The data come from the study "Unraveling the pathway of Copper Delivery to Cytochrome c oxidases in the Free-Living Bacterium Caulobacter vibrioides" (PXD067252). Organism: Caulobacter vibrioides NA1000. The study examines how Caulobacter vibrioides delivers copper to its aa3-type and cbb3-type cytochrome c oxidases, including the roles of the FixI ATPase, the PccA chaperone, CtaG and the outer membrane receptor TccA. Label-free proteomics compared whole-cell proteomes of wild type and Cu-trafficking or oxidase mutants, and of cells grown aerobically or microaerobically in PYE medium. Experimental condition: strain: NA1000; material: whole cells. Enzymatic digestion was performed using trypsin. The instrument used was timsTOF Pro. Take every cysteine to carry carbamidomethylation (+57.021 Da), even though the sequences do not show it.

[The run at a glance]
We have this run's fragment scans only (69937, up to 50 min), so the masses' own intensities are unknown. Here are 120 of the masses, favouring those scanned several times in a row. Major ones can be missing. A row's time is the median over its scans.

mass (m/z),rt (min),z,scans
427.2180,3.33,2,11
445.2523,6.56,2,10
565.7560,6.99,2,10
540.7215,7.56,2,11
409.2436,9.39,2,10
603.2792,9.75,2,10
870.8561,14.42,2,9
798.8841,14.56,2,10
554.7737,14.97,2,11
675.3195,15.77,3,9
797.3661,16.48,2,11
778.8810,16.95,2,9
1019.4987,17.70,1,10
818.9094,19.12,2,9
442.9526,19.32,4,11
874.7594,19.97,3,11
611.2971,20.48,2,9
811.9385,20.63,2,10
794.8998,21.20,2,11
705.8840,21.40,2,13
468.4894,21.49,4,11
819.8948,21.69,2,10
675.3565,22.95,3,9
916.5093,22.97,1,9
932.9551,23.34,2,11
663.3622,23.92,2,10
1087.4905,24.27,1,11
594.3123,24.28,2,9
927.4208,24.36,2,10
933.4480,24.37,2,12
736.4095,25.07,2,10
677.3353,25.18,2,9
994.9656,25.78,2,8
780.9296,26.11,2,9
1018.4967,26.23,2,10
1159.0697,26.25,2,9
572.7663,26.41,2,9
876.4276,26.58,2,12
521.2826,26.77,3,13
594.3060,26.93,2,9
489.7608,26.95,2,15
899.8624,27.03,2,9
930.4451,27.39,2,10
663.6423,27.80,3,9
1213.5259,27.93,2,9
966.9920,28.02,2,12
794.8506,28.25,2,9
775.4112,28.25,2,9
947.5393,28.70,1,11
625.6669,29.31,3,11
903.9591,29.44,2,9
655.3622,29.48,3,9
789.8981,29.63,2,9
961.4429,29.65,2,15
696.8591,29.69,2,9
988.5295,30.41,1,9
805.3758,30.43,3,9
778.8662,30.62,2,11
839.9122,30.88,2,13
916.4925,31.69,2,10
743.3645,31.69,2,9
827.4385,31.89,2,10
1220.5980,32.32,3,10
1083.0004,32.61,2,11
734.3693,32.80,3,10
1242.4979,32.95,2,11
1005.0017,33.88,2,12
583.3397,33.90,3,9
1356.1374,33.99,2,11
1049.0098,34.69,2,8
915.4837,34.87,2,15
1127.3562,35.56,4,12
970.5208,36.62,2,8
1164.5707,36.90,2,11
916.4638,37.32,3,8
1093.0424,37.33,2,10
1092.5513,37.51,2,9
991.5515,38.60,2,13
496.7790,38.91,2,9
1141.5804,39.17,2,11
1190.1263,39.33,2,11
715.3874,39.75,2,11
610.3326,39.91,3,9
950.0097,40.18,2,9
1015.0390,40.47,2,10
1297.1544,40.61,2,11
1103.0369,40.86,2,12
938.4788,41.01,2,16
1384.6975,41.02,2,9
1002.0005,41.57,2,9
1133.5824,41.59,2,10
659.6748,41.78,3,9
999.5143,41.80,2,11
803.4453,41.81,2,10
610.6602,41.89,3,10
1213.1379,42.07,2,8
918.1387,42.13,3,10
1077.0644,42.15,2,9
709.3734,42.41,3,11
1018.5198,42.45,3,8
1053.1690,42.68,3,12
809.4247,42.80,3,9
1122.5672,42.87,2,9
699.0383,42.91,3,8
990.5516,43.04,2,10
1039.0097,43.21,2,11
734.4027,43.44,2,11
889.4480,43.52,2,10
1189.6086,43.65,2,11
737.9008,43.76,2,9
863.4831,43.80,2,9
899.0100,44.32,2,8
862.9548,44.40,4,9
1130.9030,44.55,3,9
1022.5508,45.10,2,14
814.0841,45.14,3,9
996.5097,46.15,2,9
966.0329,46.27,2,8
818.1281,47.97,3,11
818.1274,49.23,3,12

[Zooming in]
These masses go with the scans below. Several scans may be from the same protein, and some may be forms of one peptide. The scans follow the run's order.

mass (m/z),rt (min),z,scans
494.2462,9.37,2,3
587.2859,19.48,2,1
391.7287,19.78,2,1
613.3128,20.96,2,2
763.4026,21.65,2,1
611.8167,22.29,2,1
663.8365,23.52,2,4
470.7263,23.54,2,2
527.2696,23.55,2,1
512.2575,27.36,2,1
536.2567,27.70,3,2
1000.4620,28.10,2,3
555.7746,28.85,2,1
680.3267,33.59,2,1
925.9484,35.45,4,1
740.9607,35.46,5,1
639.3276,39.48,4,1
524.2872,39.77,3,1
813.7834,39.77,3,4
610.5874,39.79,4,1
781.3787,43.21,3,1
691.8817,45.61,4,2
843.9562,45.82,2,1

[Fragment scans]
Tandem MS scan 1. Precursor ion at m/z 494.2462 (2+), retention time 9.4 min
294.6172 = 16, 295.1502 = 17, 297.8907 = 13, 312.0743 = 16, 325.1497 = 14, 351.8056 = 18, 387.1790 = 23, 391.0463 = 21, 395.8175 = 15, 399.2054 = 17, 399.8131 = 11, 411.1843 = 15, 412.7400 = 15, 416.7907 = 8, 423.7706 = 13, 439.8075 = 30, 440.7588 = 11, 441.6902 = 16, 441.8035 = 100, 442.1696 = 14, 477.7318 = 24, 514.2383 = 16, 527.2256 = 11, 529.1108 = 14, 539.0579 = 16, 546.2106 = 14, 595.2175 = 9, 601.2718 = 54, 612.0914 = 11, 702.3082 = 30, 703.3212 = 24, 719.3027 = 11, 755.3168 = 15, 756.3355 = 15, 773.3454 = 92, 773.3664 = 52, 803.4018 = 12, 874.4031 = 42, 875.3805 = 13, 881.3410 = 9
Fragment assignments:
* 399.2054 = y(3)
* 514.2383 = y(4)
* 601.2718 = y(5)
* 702.3082 = y(6)
* 773.3454 = y(7)
* 387.1790 = y(7)^2
* 874.4031 = y(8)
* 295.1502 = y(2)-NH3
* 756.3355 = y(7)-NH3
Candidates: {"ITATSDSHR": "very strong"}
Source protein: Phosphoesterase (CCNA_01190, A0A0H3C7I9)

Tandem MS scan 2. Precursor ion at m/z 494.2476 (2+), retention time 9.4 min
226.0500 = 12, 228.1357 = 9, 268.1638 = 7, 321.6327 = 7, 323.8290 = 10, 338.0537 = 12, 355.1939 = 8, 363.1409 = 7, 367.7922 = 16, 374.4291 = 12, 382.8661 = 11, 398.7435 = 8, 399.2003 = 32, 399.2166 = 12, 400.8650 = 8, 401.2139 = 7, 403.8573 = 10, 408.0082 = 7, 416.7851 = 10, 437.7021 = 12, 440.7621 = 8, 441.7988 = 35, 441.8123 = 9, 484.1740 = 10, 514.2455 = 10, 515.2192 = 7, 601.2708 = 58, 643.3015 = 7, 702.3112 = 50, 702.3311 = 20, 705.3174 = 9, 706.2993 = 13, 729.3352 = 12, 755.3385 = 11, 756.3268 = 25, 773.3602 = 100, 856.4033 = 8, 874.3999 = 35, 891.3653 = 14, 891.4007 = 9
The same precursor as scan 1 and at about the same time. Recurring here: that scan's y(4), y(5), y(6), y(7) and y(8).
Fragment assignments:
* 399.2166 = y(3)
* 514.2455 = y(4)
* 601.2708 = y(5)
* 702.3112 = y(6)
* 773.3602 = y(7)
* 874.3999 = y(8)
* 437.7021 = y(8)^2
* 755.3385 = y(7)-H2O
* 756.3268 = y(7)-NH3
* 856.4033 = y(8)-H2O
* 268.1638 = b(3)-H2O
Candidates: {"ITATSDSHR": "very strong"}
Source protein: Phosphoesterase (CCNA_01190, A0A0H3C7I9)

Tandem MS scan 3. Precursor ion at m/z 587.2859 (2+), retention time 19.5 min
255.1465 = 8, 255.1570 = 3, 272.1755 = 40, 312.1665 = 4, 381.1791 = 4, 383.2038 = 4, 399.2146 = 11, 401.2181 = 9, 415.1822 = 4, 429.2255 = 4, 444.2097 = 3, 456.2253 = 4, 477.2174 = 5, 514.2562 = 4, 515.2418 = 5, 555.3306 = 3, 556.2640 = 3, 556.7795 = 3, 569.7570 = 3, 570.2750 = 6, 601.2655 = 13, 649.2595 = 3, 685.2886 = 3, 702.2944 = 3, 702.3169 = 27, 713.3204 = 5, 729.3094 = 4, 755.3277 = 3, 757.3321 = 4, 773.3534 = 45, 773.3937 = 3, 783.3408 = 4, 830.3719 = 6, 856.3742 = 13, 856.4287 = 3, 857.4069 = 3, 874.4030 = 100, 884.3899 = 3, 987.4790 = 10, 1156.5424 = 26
Relative to scan 2, the neutral mass is about 186.08 Da heavier. Recurring here: that scan's y(3), y(5), y(6), y(7) and y(8).
Fragment assignments:
* 399.2146 = y(3)
* 601.2655 = y(5)
* 702.3169 = y(6)
* 773.3534 = y(7)
* 874.4030 = y(8)
* 987.4790 = y(9)
* 401.2181 = b(3)
* 685.2886 = y(6)-NH3
* 383.2038 = b(3)-H2O
* 272.1755 = a(2)
Candidates: {"WITATSDSHR": "very strong"}
Source protein: Phosphoesterase (CCNA_01190, A0A0H3C7I9)

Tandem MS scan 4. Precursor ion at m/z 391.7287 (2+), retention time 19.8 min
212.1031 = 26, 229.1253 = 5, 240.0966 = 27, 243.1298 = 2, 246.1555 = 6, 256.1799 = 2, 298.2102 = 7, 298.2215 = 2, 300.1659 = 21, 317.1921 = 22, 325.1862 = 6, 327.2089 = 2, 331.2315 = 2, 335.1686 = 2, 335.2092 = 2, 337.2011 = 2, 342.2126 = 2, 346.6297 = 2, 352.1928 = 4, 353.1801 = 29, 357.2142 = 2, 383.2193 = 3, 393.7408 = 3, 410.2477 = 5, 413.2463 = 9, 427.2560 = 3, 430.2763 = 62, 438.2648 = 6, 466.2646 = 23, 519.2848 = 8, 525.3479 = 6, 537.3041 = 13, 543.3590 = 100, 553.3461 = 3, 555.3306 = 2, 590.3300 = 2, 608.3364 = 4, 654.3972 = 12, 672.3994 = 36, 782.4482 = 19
Fragment assignments:
* 246.1555 = y(2)
* 317.1921 = y(3)
* 430.2763 = y(4)
* 543.3590 = y(5)
* 654.3972 = y(6)
* 240.0966 = b(2)
* 353.1801 = b(3)
* 466.2646 = b(4)
* 537.3041 = b(5)
* 608.3364 = b(6)
* 229.1253 = y(2)-NH3
* 300.1659 = y(3)-NH3
* 413.2463 = y(4)-NH3
* 335.1686 = b(3)-H2O
* 519.2848 = b(5)-H2O
* 590.3300 = b(6)-H2O
* 212.1031 = a(2)
* 325.1862 = a(3)
* 383.2193 = parent-NH3^2
* 782.4482 = parent
* 298.2102 = int(IIA)
Candidates: {"QE[Dehydrated]IIAAR": "moderate"}
Source protein: Putative pyruvate, phosphate dikinase regulatory protein (CC_0001, Q9AC59), if the peptide is right

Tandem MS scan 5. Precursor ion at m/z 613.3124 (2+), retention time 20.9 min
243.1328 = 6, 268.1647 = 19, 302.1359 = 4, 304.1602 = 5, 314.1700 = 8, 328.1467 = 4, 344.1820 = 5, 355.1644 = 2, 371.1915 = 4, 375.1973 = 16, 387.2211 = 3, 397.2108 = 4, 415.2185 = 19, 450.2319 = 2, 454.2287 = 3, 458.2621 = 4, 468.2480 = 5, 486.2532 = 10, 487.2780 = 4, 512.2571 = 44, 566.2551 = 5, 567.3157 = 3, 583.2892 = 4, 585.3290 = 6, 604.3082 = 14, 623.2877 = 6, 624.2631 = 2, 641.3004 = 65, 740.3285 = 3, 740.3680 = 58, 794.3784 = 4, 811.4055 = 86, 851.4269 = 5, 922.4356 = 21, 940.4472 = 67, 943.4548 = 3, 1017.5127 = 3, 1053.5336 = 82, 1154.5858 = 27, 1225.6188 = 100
Fragment assignments:
* 304.1602 = y(2)
* 375.1973 = y(3)
* 512.2571 = y(4)
* 641.3004 = y(5)
* 740.3680 = y(6)
* 811.4055 = y(7)
* 940.4472 = y(8)
* 1053.5336 = y(9)
* 1154.5858 = y(10)
* 415.2185 = b(4)
* 486.2532 = b(5)
* 585.3290 = b(6)
* 851.4269 = b(8)
* 623.2877 = y(5)-H2O
* 794.3784 = y(7)-NH3
* 922.4356 = y(8)-H2O
* 268.1647 = b(3)-H2O
* 397.2108 = b(4)-H2O
* 468.2480 = b(5)-H2O
* 567.3157 = b(6)-H2O
* 387.2211 = a(4)
* 458.2621 = a(5)
* 604.3082 = parent-H2O^2
* 1225.6188 = parent
* 243.1328 = int(LE)
* 314.1700 = int(LEA)
* 344.1820 = int(TLE)
Candidates: {"ATLEAVEHAER": "very strong"}
Source protein: DUF883 domain-containing protein (CCNA_03674, A0A0H3CC69)

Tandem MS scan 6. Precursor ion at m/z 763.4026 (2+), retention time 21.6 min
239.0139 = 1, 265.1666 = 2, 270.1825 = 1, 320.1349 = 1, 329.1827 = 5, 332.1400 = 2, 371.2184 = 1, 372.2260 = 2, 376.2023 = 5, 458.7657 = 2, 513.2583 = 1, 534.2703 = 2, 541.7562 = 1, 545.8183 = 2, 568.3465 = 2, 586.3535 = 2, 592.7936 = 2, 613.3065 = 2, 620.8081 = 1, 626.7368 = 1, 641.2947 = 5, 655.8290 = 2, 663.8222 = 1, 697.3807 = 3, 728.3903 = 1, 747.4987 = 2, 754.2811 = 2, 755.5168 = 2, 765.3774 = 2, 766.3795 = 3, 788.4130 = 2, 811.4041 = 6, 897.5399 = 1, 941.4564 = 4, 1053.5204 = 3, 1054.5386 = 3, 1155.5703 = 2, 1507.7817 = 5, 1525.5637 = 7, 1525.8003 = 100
Compared with scan 5, the neutral mass is about 300.18 Da heavier. Shared peaks include scan 5's y(5), y(7) and y(9).
Fragment assignments:
* 641.2947 = y(5)
* 811.4041 = y(7)
* 1053.5204 = y(9)
* 613.3065 = y(11)^2
* 663.8222 = y(12)^2
* 372.2260 = b(4)
* 586.3535 = b(6)
* 568.3465 = b(6)-H2O
* 697.3807 = b(7)-H2O
Candidates: {"AKTATLEAVEHAER": "strong"}
Source protein: DUF883 domain-containing protein (CCNA_03674, A0A0H3CC69)

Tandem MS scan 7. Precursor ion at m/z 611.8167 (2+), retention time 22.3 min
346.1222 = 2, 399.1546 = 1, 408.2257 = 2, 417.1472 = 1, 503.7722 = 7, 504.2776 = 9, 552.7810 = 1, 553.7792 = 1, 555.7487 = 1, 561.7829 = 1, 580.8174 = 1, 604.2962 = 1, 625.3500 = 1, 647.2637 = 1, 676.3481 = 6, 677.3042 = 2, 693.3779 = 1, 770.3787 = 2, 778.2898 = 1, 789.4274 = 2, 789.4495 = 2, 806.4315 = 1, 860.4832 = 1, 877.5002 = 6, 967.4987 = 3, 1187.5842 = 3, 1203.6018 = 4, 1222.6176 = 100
Fragment assignments:
* 693.3779 = y(5)
* 877.5002 = y(7)
* 503.7722 = y(8)^2
* 346.1222 = b(3)
* 676.3481 = y(5)-NH3
* 789.4274 = y(6)-NH3
* 860.4832 = y(7)-NH3
* 552.7810 = y(9)-NH3^2
* 399.1546 = b(4)-H2O
* 1222.6176 = parent
* 504.2776 = y(8)^2 isotope
Candidates: {"TDEALTFNRR": "strong"}
Source protein: Tetratricopeptide repeat-containing 2OG-Fe(II) oxygenase (CCNA_02909, A0A0H3CAZ9)

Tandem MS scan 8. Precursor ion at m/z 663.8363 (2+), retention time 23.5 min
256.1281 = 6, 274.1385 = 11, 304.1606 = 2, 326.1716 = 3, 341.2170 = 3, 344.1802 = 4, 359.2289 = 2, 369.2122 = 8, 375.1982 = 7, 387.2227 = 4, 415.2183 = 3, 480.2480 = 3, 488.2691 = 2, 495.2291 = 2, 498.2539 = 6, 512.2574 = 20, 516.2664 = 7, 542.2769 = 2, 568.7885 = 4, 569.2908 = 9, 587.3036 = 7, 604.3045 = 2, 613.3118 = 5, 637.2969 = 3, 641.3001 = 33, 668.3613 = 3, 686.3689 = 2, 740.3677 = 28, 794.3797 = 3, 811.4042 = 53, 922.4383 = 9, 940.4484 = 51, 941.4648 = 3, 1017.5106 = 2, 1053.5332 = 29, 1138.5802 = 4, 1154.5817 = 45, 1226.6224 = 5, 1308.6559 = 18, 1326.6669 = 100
Compared with scan 5, this peptide measures about 101.05 Da heavier. Shared peaks include scan 5's y(3), y(4), y(5), y(6), y(7), y(8), y(9) and y(10). Shifted by that mass: that scan's b(4) to 516.2664 (b(5) here), b(5) to 587.3036 (b(6) here), b(6) to 686.3689 (b(7) here).
Fragment assignments:
* 304.1606 = y(2)
* 375.1982 = y(3)
* 512.2574 = y(4)
* 641.3001 = y(5)
* 740.3677 = y(6)
* 811.4042 = y(7)
* 940.4484 = y(8)
* 1053.5332 = y(9)
* 1154.5817 = y(10)
* 613.3118 = y(11)^2
* 274.1385 = b(3)
* 387.2227 = b(4)
* 516.2664 = b(5)
* 587.3036 = b(6)
* 686.3689 = b(7)
* 495.2291 = y(4)-NH3
* 794.3797 = y(7)-NH3
* 922.4383 = y(8)-H2O
* 568.7885 = y(10)-H2O^2
* 604.3045 = y(11)-H2O^2
* 256.1281 = b(3)-H2O
* 369.2122 = b(4)-H2O
* 498.2539 = b(5)-H2O
* 569.2908 = b(6)-H2O
* 668.3613 = b(7)-H2O
* 359.2289 = a(4)
* 488.2691 = a(5)
* 1326.6669 = parent
* 326.1716 = int(TLE-H2O)
* 344.1802 = int(TLE)
* 415.2183 = int(ATLE)
Candidates: {"TATLEAVEHAER": "very strong"}
Source protein: DUF883 domain-containing protein (CCNA_03674, A0A0H3CC69)

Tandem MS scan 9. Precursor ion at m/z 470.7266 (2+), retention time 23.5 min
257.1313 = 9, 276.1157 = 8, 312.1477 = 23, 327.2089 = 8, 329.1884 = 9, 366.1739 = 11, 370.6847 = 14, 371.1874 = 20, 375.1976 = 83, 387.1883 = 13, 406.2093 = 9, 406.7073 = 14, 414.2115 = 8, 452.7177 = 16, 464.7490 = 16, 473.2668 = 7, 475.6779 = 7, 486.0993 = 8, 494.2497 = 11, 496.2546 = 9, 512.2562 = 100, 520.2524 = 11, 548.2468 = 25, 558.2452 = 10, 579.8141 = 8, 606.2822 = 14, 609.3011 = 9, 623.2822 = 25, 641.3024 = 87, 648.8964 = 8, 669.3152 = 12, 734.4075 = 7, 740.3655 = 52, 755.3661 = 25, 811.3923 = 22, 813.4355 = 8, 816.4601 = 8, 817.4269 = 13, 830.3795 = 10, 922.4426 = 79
Compared with scan 5, the neutral mass is about 285.17 Da lighter. Recurring here: scan 5's y(3), y(4), y(5), y(6) and y(7).
Fragment assignments:
* 375.1976 = y(3)
* 512.2562 = y(4)
* 641.3024 = y(5)
* 740.3655 = y(6)
* 370.6847 = y(6)^2
* 811.3923 = y(7)
* 406.2093 = y(7)^2
* 494.2497 = y(4)-H2O
* 623.2822 = y(5)-H2O
* 312.1477 = y(5)-H2O^2
* 548.2468 = b(5)-H2O
* 366.1739 = int(VEH)
Candidates: {"EAVEHAER": "very strong"}
Source protein: DUF883 domain-containing protein (CCNA_03674, A0A0H3CC69)

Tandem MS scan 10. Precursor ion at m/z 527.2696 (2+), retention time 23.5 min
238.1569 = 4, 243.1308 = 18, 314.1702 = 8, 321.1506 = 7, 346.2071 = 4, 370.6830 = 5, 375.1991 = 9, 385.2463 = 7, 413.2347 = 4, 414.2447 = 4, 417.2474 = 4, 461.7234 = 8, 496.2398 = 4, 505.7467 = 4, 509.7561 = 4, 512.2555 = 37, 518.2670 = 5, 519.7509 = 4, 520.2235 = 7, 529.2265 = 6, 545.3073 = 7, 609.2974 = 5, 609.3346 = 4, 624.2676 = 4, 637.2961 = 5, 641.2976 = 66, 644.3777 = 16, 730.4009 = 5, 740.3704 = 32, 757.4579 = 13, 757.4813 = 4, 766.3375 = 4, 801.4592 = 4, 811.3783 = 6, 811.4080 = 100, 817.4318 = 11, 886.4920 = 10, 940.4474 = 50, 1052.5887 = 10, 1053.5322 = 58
Relative to scan 9, this peptide measures about 113.09 Da heavier. The peaks in common include scan 9's y(3), y(4), y(5), y(6), y(6)^2 and y(7).
Fragment assignments:
* 375.1991 = y(3)
* 512.2555 = y(4)
* 641.2976 = y(5)
* 321.1506 = y(5)^2
* 740.3704 = y(6)
* 370.6830 = y(6)^2
* 811.4080 = y(7)
* 940.4474 = y(8)
* 243.1308 = b(2)
* 314.1702 = b(3)
* 413.2347 = b(4)
* 624.2676 = y(5)-NH3
* 461.7234 = y(8)-H2O^2
* 385.2463 = a(4)
* 518.2670 = parent-H2O^2
* 1053.5322 = parent
Candidates: {"LEAVEHAER": "very strong"}
Source protein: DUF883 domain-containing protein (CCNA_03674, A0A0H3CC69)

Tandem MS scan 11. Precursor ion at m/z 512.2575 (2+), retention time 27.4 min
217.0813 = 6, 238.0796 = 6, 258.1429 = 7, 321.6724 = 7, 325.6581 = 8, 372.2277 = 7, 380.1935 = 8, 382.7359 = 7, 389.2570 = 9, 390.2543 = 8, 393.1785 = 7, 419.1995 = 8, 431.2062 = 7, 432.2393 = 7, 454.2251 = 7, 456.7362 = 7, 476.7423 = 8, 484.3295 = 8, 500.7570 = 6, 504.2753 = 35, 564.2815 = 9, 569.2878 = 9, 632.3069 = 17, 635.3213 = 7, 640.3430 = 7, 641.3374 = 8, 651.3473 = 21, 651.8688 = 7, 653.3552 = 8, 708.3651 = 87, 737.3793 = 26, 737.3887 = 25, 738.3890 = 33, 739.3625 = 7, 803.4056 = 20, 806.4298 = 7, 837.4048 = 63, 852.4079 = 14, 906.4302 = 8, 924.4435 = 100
Fragment assignments:
* 389.2570 = y(3)
* 504.2753 = y(4)
* 651.3473 = y(5)
* 708.3651 = y(6)
* 837.4048 = y(7)
* 924.4435 = y(8)
* 372.2277 = y(3)-NH3
* 906.4302 = y(8)-H2O
* 217.0813 = int(SE)
Candidates: {"VSEGFDTLR": "very strong"}
Source protein: DUF883 domain-containing protein (CCNA_03674, A0A0H3CC69)

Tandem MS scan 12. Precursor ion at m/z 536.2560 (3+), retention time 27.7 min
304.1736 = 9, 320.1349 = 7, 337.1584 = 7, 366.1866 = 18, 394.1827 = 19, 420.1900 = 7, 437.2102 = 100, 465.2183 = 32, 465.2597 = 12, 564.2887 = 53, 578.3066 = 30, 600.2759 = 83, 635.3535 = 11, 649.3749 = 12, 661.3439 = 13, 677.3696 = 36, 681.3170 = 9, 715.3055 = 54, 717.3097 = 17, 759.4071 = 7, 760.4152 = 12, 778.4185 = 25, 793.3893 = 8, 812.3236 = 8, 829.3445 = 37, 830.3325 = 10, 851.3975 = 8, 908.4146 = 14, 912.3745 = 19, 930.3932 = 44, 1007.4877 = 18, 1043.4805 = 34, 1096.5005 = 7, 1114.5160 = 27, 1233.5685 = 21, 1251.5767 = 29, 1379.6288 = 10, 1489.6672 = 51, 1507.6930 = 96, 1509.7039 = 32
Fragment assignments:
* 437.2102 = y(3)
* 600.2759 = y(4)
* 715.3055 = y(5)
* 829.3445 = y(6)
* 930.3932 = y(7)
* 1043.4805 = y(8)
* 1114.5160 = y(9)
* 1251.5767 = y(10)
* 1379.6288 = y(11)
* 1507.6930 = y(13)
* 564.2887 = b(6)
* 677.3696 = b(7)
* 778.4185 = b(8)
* 1007.4877 = b(10)
* 420.1900 = y(3)-NH3
* 812.3236 = y(6)-NH3
* 912.3745 = y(7)-H2O
* 1096.5005 = y(9)-H2O
* 1233.5685 = y(10)-H2O
* 681.3170 = y(11)-H2O^2
* 1489.6672 = y(13)-H2O
* 760.4152 = b(8)-H2O
* 649.3749 = a(7)
* 337.1584 = int(AQH)
* 394.1827 = int(GAQH)
Candidates: {"VGAQHALTNDYFDR": "very strong"}
Source protein: Putative pyruvate, phosphate dikinase regulatory protein (CC_0001, Q9AC59)

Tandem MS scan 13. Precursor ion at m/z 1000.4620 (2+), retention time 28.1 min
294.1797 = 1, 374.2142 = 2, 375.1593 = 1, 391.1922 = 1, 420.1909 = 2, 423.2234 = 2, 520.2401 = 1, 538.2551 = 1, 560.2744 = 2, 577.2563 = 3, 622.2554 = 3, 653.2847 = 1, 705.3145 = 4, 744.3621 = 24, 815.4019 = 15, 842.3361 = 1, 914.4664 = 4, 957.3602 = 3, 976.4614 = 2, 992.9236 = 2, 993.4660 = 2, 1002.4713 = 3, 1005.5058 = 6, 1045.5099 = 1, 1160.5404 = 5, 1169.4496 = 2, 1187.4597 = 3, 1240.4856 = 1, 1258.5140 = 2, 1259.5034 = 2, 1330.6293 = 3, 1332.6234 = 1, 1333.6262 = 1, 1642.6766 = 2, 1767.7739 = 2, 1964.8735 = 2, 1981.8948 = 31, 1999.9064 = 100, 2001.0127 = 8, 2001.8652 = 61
Fragment assignments:
* 391.1922 = y(3)
* 520.2401 = y(4)
* 577.2563 = y(5)
* 705.3145 = y(6)
* 976.4614 = y(9)
* 1330.6293 = y(12)
* 423.2234 = b(4)-NH3
* 538.2551 = b(5)-NH3
* 653.2847 = b(6)-NH3
* 1999.9064 = parent
Candidates: {"QPLTDDPQESLAQGESER": "strong"}
Source protein: Putative pyruvate, phosphate dikinase regulatory protein (CC_0001, Q9AC59)

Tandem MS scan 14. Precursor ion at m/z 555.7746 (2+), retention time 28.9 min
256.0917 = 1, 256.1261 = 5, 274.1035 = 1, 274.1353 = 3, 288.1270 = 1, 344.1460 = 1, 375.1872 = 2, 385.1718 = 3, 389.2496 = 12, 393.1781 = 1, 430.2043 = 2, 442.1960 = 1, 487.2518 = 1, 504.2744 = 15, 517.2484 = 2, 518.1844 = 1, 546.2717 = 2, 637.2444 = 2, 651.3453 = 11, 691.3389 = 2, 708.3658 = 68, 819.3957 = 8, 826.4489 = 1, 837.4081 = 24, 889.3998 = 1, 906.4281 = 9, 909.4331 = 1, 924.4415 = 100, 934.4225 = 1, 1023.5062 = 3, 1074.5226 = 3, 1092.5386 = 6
Compared with scan 11, the neutral mass is about 87.03 Da heavier. The peaks in common include scan 11's y(3), y(4), y(5), y(6), y(7) and y(8).
Fragment assignments:
* 389.2496 = y(3)
* 504.2744 = y(4)
* 651.3453 = y(5)
* 708.3658 = y(6)
* 837.4081 = y(7)
* 924.4415 = y(8)
* 1023.5062 = y(9)
* 274.1353 = b(3)
* 487.2518 = y(4)-NH3
* 691.3389 = y(6)-NH3
* 819.3957 = y(7)-H2O
* 906.4281 = y(8)-H2O
* 256.1261 = b(3)-H2O
* 385.1718 = b(4)-H2O
* 442.1960 = b(5)-H2O
* 256.0917 = int(SEG-H2O)
* 274.1035 = int(SEG)
Candidates: {"SVSEGFDTLR": "very strong"}
Source protein: DUF883 domain-containing protein (CCNA_03674, A0A0H3CC69)

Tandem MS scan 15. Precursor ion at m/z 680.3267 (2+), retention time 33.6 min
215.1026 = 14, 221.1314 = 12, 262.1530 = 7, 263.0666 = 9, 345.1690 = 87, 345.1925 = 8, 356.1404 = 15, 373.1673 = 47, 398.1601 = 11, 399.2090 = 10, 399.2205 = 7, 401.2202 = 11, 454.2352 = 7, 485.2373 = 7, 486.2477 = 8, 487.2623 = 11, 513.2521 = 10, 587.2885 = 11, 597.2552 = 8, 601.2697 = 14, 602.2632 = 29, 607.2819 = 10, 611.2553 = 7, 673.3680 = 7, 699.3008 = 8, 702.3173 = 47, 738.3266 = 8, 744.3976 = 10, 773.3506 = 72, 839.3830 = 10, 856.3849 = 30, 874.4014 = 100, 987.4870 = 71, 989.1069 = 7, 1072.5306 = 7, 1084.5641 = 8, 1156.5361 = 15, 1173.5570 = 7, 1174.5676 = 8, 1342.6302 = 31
Against scan 3, this peptide measures about 186.08 Da heavier. The peaks in common include that scan's y(3), y(5), y(6), y(7), y(8) and y(9). Shifted by that mass: scan 3's b(3) to 587.2885 (b(4) here).
Fragment assignments:
* 399.2090 = y(3)
* 601.2697 = y(5)
* 702.3173 = y(6)
* 773.3506 = y(7)
* 874.4014 = y(8)
* 987.4870 = y(9)
* 1173.5570 = y(10)
* 373.1673 = b(2)
* 486.2477 = b(3)
* 587.2885 = b(4)
* 856.3849 = y(8)-H2O
* 485.2373 = y(9)-H2O^2
* 1156.5361 = y(10)-NH3
* 345.1690 = a(2)
* 401.2202 = int(WIT)
* 1174.5676 = y(10) isotope
Candidates: {"WWITATSDSHR": "very strong"}
Source protein: Phosphoesterase (CCNA_01190, A0A0H3C7I9)

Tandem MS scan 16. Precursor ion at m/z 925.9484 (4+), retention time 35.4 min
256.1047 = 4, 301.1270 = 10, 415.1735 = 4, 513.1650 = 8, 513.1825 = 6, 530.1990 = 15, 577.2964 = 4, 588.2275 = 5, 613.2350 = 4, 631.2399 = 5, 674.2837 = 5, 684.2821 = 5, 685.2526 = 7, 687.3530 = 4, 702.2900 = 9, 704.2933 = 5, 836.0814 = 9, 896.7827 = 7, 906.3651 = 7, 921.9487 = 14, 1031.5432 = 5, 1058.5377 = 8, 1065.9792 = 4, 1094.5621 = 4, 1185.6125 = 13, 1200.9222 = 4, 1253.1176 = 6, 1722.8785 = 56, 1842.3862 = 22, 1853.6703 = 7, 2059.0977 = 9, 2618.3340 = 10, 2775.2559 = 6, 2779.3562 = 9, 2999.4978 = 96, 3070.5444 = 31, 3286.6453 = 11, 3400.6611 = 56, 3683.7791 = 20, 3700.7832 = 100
Fragment assignments:
* 577.2964 = y(11)^2
* 2059.0977 = y(20)
* 896.7827 = y(27)^3
* 2999.4978 = y(30)
* 3070.5444 = y(31)
* 3286.6453 = y(33)
* 3400.6611 = y(34)
* 301.1270 = b(2)
* 415.1735 = b(3)
* 530.1990 = b(4)
* 631.2399 = b(5)
* 702.2900 = b(6)
* 513.1650 = b(4)-NH3
* 613.2350 = b(5)-H2O
* 684.2821 = b(6)-H2O
* 685.2526 = b(6)-NH3
* 3700.7832 = parent
Candidates: {"NWNDTAPDVAIGMEGAPGHQASSLKPDGALKPQGDR": "weak"}
Source protein: Phosphoesterase (CCNA_01190, A0A0H3C7I9), if the peptide is right

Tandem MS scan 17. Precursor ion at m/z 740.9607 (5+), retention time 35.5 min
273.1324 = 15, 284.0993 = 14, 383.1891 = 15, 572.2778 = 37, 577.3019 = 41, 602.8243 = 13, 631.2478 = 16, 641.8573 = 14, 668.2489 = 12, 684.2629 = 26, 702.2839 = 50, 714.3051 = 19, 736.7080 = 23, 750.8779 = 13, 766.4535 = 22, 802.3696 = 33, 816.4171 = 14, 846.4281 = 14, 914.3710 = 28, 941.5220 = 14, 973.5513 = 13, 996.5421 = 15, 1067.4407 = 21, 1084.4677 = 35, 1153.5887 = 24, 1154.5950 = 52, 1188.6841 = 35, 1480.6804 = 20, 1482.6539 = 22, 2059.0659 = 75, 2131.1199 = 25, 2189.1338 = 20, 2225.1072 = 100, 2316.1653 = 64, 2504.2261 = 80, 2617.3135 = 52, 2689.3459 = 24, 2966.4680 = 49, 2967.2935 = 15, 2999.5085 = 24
Fragment assignments:
* 572.2778 = y(5)
* 941.5220 = y(9)
* 1153.5887 = y(11)
* 577.3019 = y(11)^2
* 2059.0659 = y(20)
* 2316.1653 = y(23)
* 2504.2261 = y(25)
* 2617.3135 = y(26)
* 2999.5085 = y(30)
* 631.2478 = b(5)
* 702.2839 = b(6)
* 914.3710 = b(8)
* 1084.4677 = b(10)
* 284.0993 = b(2)-NH3
* 1067.4407 = b(10)-NH3
* 273.1324 = a(2)
* 383.1891 = int(APDV)
Candidates: {"NWNDTAPDVAIGMEGAPGHQASSLKPDGALKPQGDR": "strong"}
Source protein: Phosphoesterase (CCNA_01190, A0A0H3C7I9)

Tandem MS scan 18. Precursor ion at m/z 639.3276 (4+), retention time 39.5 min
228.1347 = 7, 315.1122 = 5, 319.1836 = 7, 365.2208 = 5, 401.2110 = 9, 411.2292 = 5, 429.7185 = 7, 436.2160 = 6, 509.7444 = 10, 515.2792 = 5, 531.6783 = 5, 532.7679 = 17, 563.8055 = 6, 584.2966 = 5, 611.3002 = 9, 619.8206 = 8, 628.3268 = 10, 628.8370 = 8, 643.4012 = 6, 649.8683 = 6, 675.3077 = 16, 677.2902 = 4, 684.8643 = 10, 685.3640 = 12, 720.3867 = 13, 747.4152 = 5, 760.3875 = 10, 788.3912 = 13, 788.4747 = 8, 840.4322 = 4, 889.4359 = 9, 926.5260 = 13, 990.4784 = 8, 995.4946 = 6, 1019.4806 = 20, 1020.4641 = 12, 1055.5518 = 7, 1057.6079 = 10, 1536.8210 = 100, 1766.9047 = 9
Fragment assignments:
* 401.2110 = y(3)
* 926.5260 = y(7)
* 1055.5518 = y(8)
* 563.8055 = y(9)^2
* 628.3268 = y(10)^2
* 684.8643 = y(11)^2
* 720.3867 = y(12)^2
* 1536.8210 = y(13)
* 1766.9047 = y(15)
* 515.2792 = b(5)
* 675.3077 = b(6)
* 788.3912 = b(7)
* 889.4359 = b(8)
* 509.7444 = b(9)^2
* 619.8206 = y(10)-NH3^2
* 760.3875 = y(13)-NH3^2
* 436.2160 = b(8)-H2O^2
* 315.1122 = int(PGC)
* 685.3640 = y(11)^2 isotope
Candidates: {"FGRPGCLTEPALEAEHFIKPER": "very strong"}
Source protein: Tetratricopeptide repeat-containing 2OG-Fe(II) oxygenase (CCNA_02909, A0A0H3CAZ9)

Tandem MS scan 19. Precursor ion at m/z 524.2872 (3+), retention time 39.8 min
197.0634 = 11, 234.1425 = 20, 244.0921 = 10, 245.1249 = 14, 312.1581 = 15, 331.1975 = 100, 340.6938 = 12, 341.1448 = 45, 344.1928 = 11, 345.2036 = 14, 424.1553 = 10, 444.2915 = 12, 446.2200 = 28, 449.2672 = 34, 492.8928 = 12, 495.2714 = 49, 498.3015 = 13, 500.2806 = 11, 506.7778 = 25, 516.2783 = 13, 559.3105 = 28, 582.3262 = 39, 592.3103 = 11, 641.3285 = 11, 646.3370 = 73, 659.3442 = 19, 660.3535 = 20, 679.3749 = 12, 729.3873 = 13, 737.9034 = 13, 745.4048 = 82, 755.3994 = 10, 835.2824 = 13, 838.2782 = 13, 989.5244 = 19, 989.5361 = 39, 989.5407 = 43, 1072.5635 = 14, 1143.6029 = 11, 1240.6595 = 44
Fragment assignments:
* 234.1425 = y(2)
* 331.1975 = y(3)
* 446.2200 = y(4)
* 559.3105 = y(5)
* 646.3370 = y(6)
* 745.4048 = y(7)
* 989.5244 = y(9)
* 495.2714 = y(9)^2
* 341.1448 = b(4)
* 582.3262 = b(6)
* 679.3749 = b(7)
* 506.7778 = b(10)^2
* 1240.6595 = b(12)
* 660.3535 = b(13)-H2O^2
* 244.0921 = int(AGD)
Candidates: {"PAGDLKPFVSIDPSK": "very strong"}
Source protein: Homoserine dehydrogenase (CCNA_01447, A0A0H3C7Y3)

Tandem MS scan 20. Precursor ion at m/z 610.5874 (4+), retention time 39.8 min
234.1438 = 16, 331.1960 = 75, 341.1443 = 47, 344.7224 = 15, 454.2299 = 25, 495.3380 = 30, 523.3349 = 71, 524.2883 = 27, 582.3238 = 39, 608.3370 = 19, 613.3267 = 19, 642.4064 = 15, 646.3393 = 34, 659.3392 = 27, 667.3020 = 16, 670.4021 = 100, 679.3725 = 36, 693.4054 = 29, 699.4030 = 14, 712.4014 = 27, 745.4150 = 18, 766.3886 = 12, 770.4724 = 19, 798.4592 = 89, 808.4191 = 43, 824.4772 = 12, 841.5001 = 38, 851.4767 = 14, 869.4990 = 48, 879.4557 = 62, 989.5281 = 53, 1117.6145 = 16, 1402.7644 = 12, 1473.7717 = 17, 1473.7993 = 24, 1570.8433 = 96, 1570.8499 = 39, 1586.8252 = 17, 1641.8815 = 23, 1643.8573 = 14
Compared with scan 19, the neutral mass is about 868.48 Da heavier. Recurring here: that scan's y(2), y(3), y(6), y(7) and y(9).
Fragment assignments:
* 234.1438 = y(2)
* 331.1960 = y(3)
* 646.3393 = y(6)
* 745.4150 = y(7)
* 989.5281 = y(9)
* 1117.6145 = y(10)
* 1402.7644 = y(13)
* 1473.7993 = y(14)
* 1570.8499 = y(15)
* 524.2883 = y(15)^3
* 1641.8815 = y(16)
* 523.3349 = b(5)
* 670.4021 = b(6)
* 798.4592 = b(7)
* 869.4990 = b(8)
* 851.4767 = b(8)-H2O
* 495.3380 = a(5)
* 642.4064 = a(6)
* 841.5001 = a(8)
* 341.1443 = int(PAGD)
* 454.2299 = int(PAGDL)
* 582.3238 = int(PAGDLK)
* 659.3392 = int(PFVSID)
Candidates: {"AVRPVFQAPAGDLKPFVSIDPSK": "very strong"}
Source protein: Homoserine dehydrogenase (CCNA_01447, A0A0H3C7Y3)

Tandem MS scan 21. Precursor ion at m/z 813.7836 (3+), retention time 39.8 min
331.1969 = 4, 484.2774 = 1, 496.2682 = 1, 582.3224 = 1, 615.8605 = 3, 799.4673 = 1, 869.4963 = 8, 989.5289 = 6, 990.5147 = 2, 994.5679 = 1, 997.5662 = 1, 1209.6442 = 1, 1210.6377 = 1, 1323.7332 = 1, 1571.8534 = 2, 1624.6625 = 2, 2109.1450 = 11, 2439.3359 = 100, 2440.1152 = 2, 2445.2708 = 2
Same neutral mass as scan 20, in a different charge state and at about the same time. The peaks in common include scan 20's b(8), y(3) and y(9).
Fragment assignments:
* 331.1969 = y(3)
* 989.5289 = y(9)
* 615.8605 = y(11)^2
* 869.4963 = b(8)
* 1209.6442 = b(12)
* 997.5662 = b(19)^2
* 2109.1450 = b(20)
* 2439.3359 = parent
* 582.3224 = int(PAGDLK)
* 1210.6377 = b(12) isotope
Candidates: {"AVRPVFQAPAGDLKPFVSIDPSK": "weak"}
Source protein: Homoserine dehydrogenase (CCNA_01447, A0A0H3C7Y3), if the peptide is right

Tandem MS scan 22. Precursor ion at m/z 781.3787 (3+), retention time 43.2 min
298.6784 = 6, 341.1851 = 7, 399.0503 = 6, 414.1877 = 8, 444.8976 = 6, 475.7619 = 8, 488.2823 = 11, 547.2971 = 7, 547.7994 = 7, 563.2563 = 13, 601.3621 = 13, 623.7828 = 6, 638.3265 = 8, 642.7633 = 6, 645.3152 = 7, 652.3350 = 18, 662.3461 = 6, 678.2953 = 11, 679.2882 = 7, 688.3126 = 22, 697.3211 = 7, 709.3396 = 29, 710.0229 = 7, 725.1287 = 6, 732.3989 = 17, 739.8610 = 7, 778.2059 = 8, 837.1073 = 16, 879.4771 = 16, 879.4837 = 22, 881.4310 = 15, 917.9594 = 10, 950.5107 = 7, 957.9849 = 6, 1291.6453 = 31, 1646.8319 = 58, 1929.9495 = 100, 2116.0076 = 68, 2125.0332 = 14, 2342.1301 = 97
Fragment assignments:
* 488.2823 = y(4)
* 601.3621 = y(5)
* 732.3989 = y(6)
* 879.4771 = y(7)
* 950.5107 = y(8)
* 475.7619 = y(8)^2
* 739.8610 = y(12)^2
* 1646.8319 = y(14)
* 881.4310 = y(15)^2
* 1929.9495 = y(17)
* 2116.0076 = y(18)
* 563.2563 = b(5)-H2O
* 678.2953 = b(6)-H2O
* 623.7828 = b(11)-NH3^2
* 688.3126 = b(12)-NH3^2
* 2342.1301 = parent
* 697.3211 = int(PARDQE)
Candidates: {"EPWPADPARDQEAFMLEALR": "very strong"}
Source protein: Phosphoesterase (CCNA_01190, A0A0H3C7I9)

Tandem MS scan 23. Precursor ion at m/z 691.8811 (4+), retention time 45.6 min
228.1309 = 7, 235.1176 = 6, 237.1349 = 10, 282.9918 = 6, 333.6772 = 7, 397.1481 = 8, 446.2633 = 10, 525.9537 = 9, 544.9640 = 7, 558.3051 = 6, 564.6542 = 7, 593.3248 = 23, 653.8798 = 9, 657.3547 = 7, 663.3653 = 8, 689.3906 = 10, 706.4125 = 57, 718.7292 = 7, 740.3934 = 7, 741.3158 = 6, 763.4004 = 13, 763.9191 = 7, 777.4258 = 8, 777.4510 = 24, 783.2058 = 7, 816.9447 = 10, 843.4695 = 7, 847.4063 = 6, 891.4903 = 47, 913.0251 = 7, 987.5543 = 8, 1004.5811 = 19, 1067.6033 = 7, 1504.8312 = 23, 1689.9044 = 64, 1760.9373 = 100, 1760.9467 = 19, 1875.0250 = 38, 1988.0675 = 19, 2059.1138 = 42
Fragment assignments:
* 446.2633 = y(4)
* 593.3248 = y(5)
* 706.4125 = y(6)
* 777.4510 = y(7)
* 891.4903 = y(8)
* 1004.5811 = y(9)
* 843.4695 = y(25)^3
* 237.1349 = b(2)
* 1504.8312 = b(14)
* 525.9537 = b(15)^3
* 816.9447 = b(16)^2
* 544.9640 = b(16)^3
* 1689.9044 = b(17)
* 1760.9467 = b(18)
* 1988.0675 = b(20)
* 663.3653 = b(20)^3
* 2059.1138 = b(21)
* 689.3906 = y(6)-NH3
* 987.5543 = y(9)-NH3
* 558.3051 = y(11)-NH3^2
* 235.1176 = int(HP)
Candidates: {"VHPSLVPLDHPLAQAGGALNALFIEGK": "strong"}
Source protein: Homoserine dehydrogenase (CCNA_01447, A0A0H3C7Y3)

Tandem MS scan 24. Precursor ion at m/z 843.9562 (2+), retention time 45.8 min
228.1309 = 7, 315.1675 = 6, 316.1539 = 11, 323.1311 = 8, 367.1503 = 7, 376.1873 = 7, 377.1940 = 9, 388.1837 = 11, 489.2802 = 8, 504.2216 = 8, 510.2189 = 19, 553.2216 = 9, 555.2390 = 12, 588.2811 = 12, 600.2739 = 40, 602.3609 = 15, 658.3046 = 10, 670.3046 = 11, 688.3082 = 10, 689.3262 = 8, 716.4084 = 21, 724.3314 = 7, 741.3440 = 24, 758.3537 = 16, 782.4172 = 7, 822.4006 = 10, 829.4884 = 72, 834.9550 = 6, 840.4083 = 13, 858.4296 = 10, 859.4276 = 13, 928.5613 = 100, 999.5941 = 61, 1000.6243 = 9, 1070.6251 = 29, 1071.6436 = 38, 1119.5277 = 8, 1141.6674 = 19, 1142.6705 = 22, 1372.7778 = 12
Fragment assignments:
* 376.1873 = y(4)
* 489.2802 = y(5)
* 602.3609 = y(6)
* 716.4084 = y(7)
* 829.4884 = y(8)
* 928.5613 = y(9)
* 999.5941 = y(10)
* 1070.6251 = y(11)
* 1141.6674 = y(12)
* 316.1539 = b(3)
* 688.3082 = b(7)
* 858.4296 = b(9)
* 670.3046 = b(7)-H2O
* 741.3440 = b(8)-H2O
* 840.4083 = b(9)-H2O
* 834.9550 = parent-H2O^2
* 315.1675 = int(TAAA)
* 1142.6705 = y(12) isotope
Candidates: {"SVEETAAAVINLLSGGR": "very strong"}
Source protein: Putative pyruvate, phosphate dikinase regulatory protein (CC_0001, Q9AC59)

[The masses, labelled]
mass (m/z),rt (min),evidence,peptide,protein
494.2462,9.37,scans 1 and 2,ITATSDSHR,Phosphoesterase (A0A0H3C7I9)
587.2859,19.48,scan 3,WITATSDSHR,Phosphoesterase (A0A0H3C7I9)
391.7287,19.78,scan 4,QE[Dehydrated]IIAAR (uncertain),"CC_0001, if the peptide is right"
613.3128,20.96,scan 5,ATLEAVEHAER,DUF883 domain-containing protein (A0A0H3CC69)
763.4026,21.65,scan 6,AKTATLEAVEHAER,DUF883 domain-containing protein (A0A0H3CC69)
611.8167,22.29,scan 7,TDEALTFNRR,Tetratricopeptide repeat-containing 2OG-Fe(II) oxygenase (A0A0H3CAZ9)
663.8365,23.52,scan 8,TATLEAVEHAER,DUF883 domain-containing protein (A0A0H3CC69)
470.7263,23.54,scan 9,EAVEHAER,DUF883 domain-containing protein (A0A0H3CC69)
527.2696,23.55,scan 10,LEAVEHAER,DUF883 domain-containing protein (A0A0H3CC69)
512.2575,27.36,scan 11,VSEGFDTLR,DUF883 domain-containing protein (A0A0H3CC69)
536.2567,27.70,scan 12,VGAQHALTNDYFDR,CC_0001
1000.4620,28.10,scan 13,QPLTDDPQESLAQGESER,CC_0001
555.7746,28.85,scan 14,SVSEGFDTLR,DUF883 domain-containing protein (A0A0H3CC69)
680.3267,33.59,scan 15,WWITATSDSHR,Phosphoesterase (A0A0H3C7I9)
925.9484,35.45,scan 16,NWNDTAPDVAIGMEGAPGHQASSLKPDGALKPQGDR (uncertain),"Phosphoesterase (A0A0H3C7I9), if the peptide is right"
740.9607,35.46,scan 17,NWNDTAPDVAIGMEGAPGHQASSLKPDGALKPQGDR,Phosphoesterase (A0A0H3C7I9)
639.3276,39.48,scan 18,FGRPGCLTEPALEAEHFIKPER,Tetratricopeptide repeat-containing 2OG-Fe(II) oxygenase (A0A0H3CAZ9)
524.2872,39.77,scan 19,PAGDLKPFVSIDPSK,Homoserine dehydrogenase (A0A0H3C7Y3)
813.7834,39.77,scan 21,AVRPVFQAPAGDLKPFVSIDPSK (uncertain),"Homoserine dehydrogenase (A0A0H3C7Y3), if the peptide is right"
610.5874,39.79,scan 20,AVRPVFQAPAGDLKPFVSIDPSK,Homoserine dehydrogenase (A0A0H3C7Y3)
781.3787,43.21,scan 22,EPWPADPARDQEAFMLEALR,Phosphoesterase (A0A0H3C7I9)
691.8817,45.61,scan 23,VHPSLVPLDHPLAQAGGALNALFIEGK,Homoserine dehydrogenase (A0A0H3C7Y3)
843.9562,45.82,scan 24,SVEETAAAVINLLSGGR,CC_0001

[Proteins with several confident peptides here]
- Scans 1, 2, 3, 15, 17 and 22: 5 peptides of Phosphoesterase (CCNA_01190, A0A0H3C7I9). These scans cover residues 184-203, 239-274 and 307-317 of its 509 residues. Scan 16 may belong here too.
- Scans 5, 6, 8, 9, 10, 11 and 14: 7 peptides of DUF883 domain-containing protein (CCNA_03674, A0A0H3CC69). These scans cover residues 14-27 and 50-59 of its 114 residues.
- Scans 7 and 18: 2 peptides of Tetratricopeptide repeat-containing 2OG-Fe(II) oxygenase (CCNA_02909, A0A0H3CAZ9). These scans cover residues 52-61 and 443-464 of its 497 residues.
- Scans 12, 13 and 24: 3 peptides of Putative pyruvate, phosphate dikinase regulatory protein (CC_0001, Q9AC59). These scans cover residues 18-35, 148-161 and 292-308 of its 315 residues. Scan 4 may belong here too.
- Scans 19, 20 and 23: 3 peptides of Homoserine dehydrogenase (CCNA_01447, A0A0H3C7Y3). These scans cover residues 264-290 and 322-344 of its 429 residues. Scan 21 may belong here too.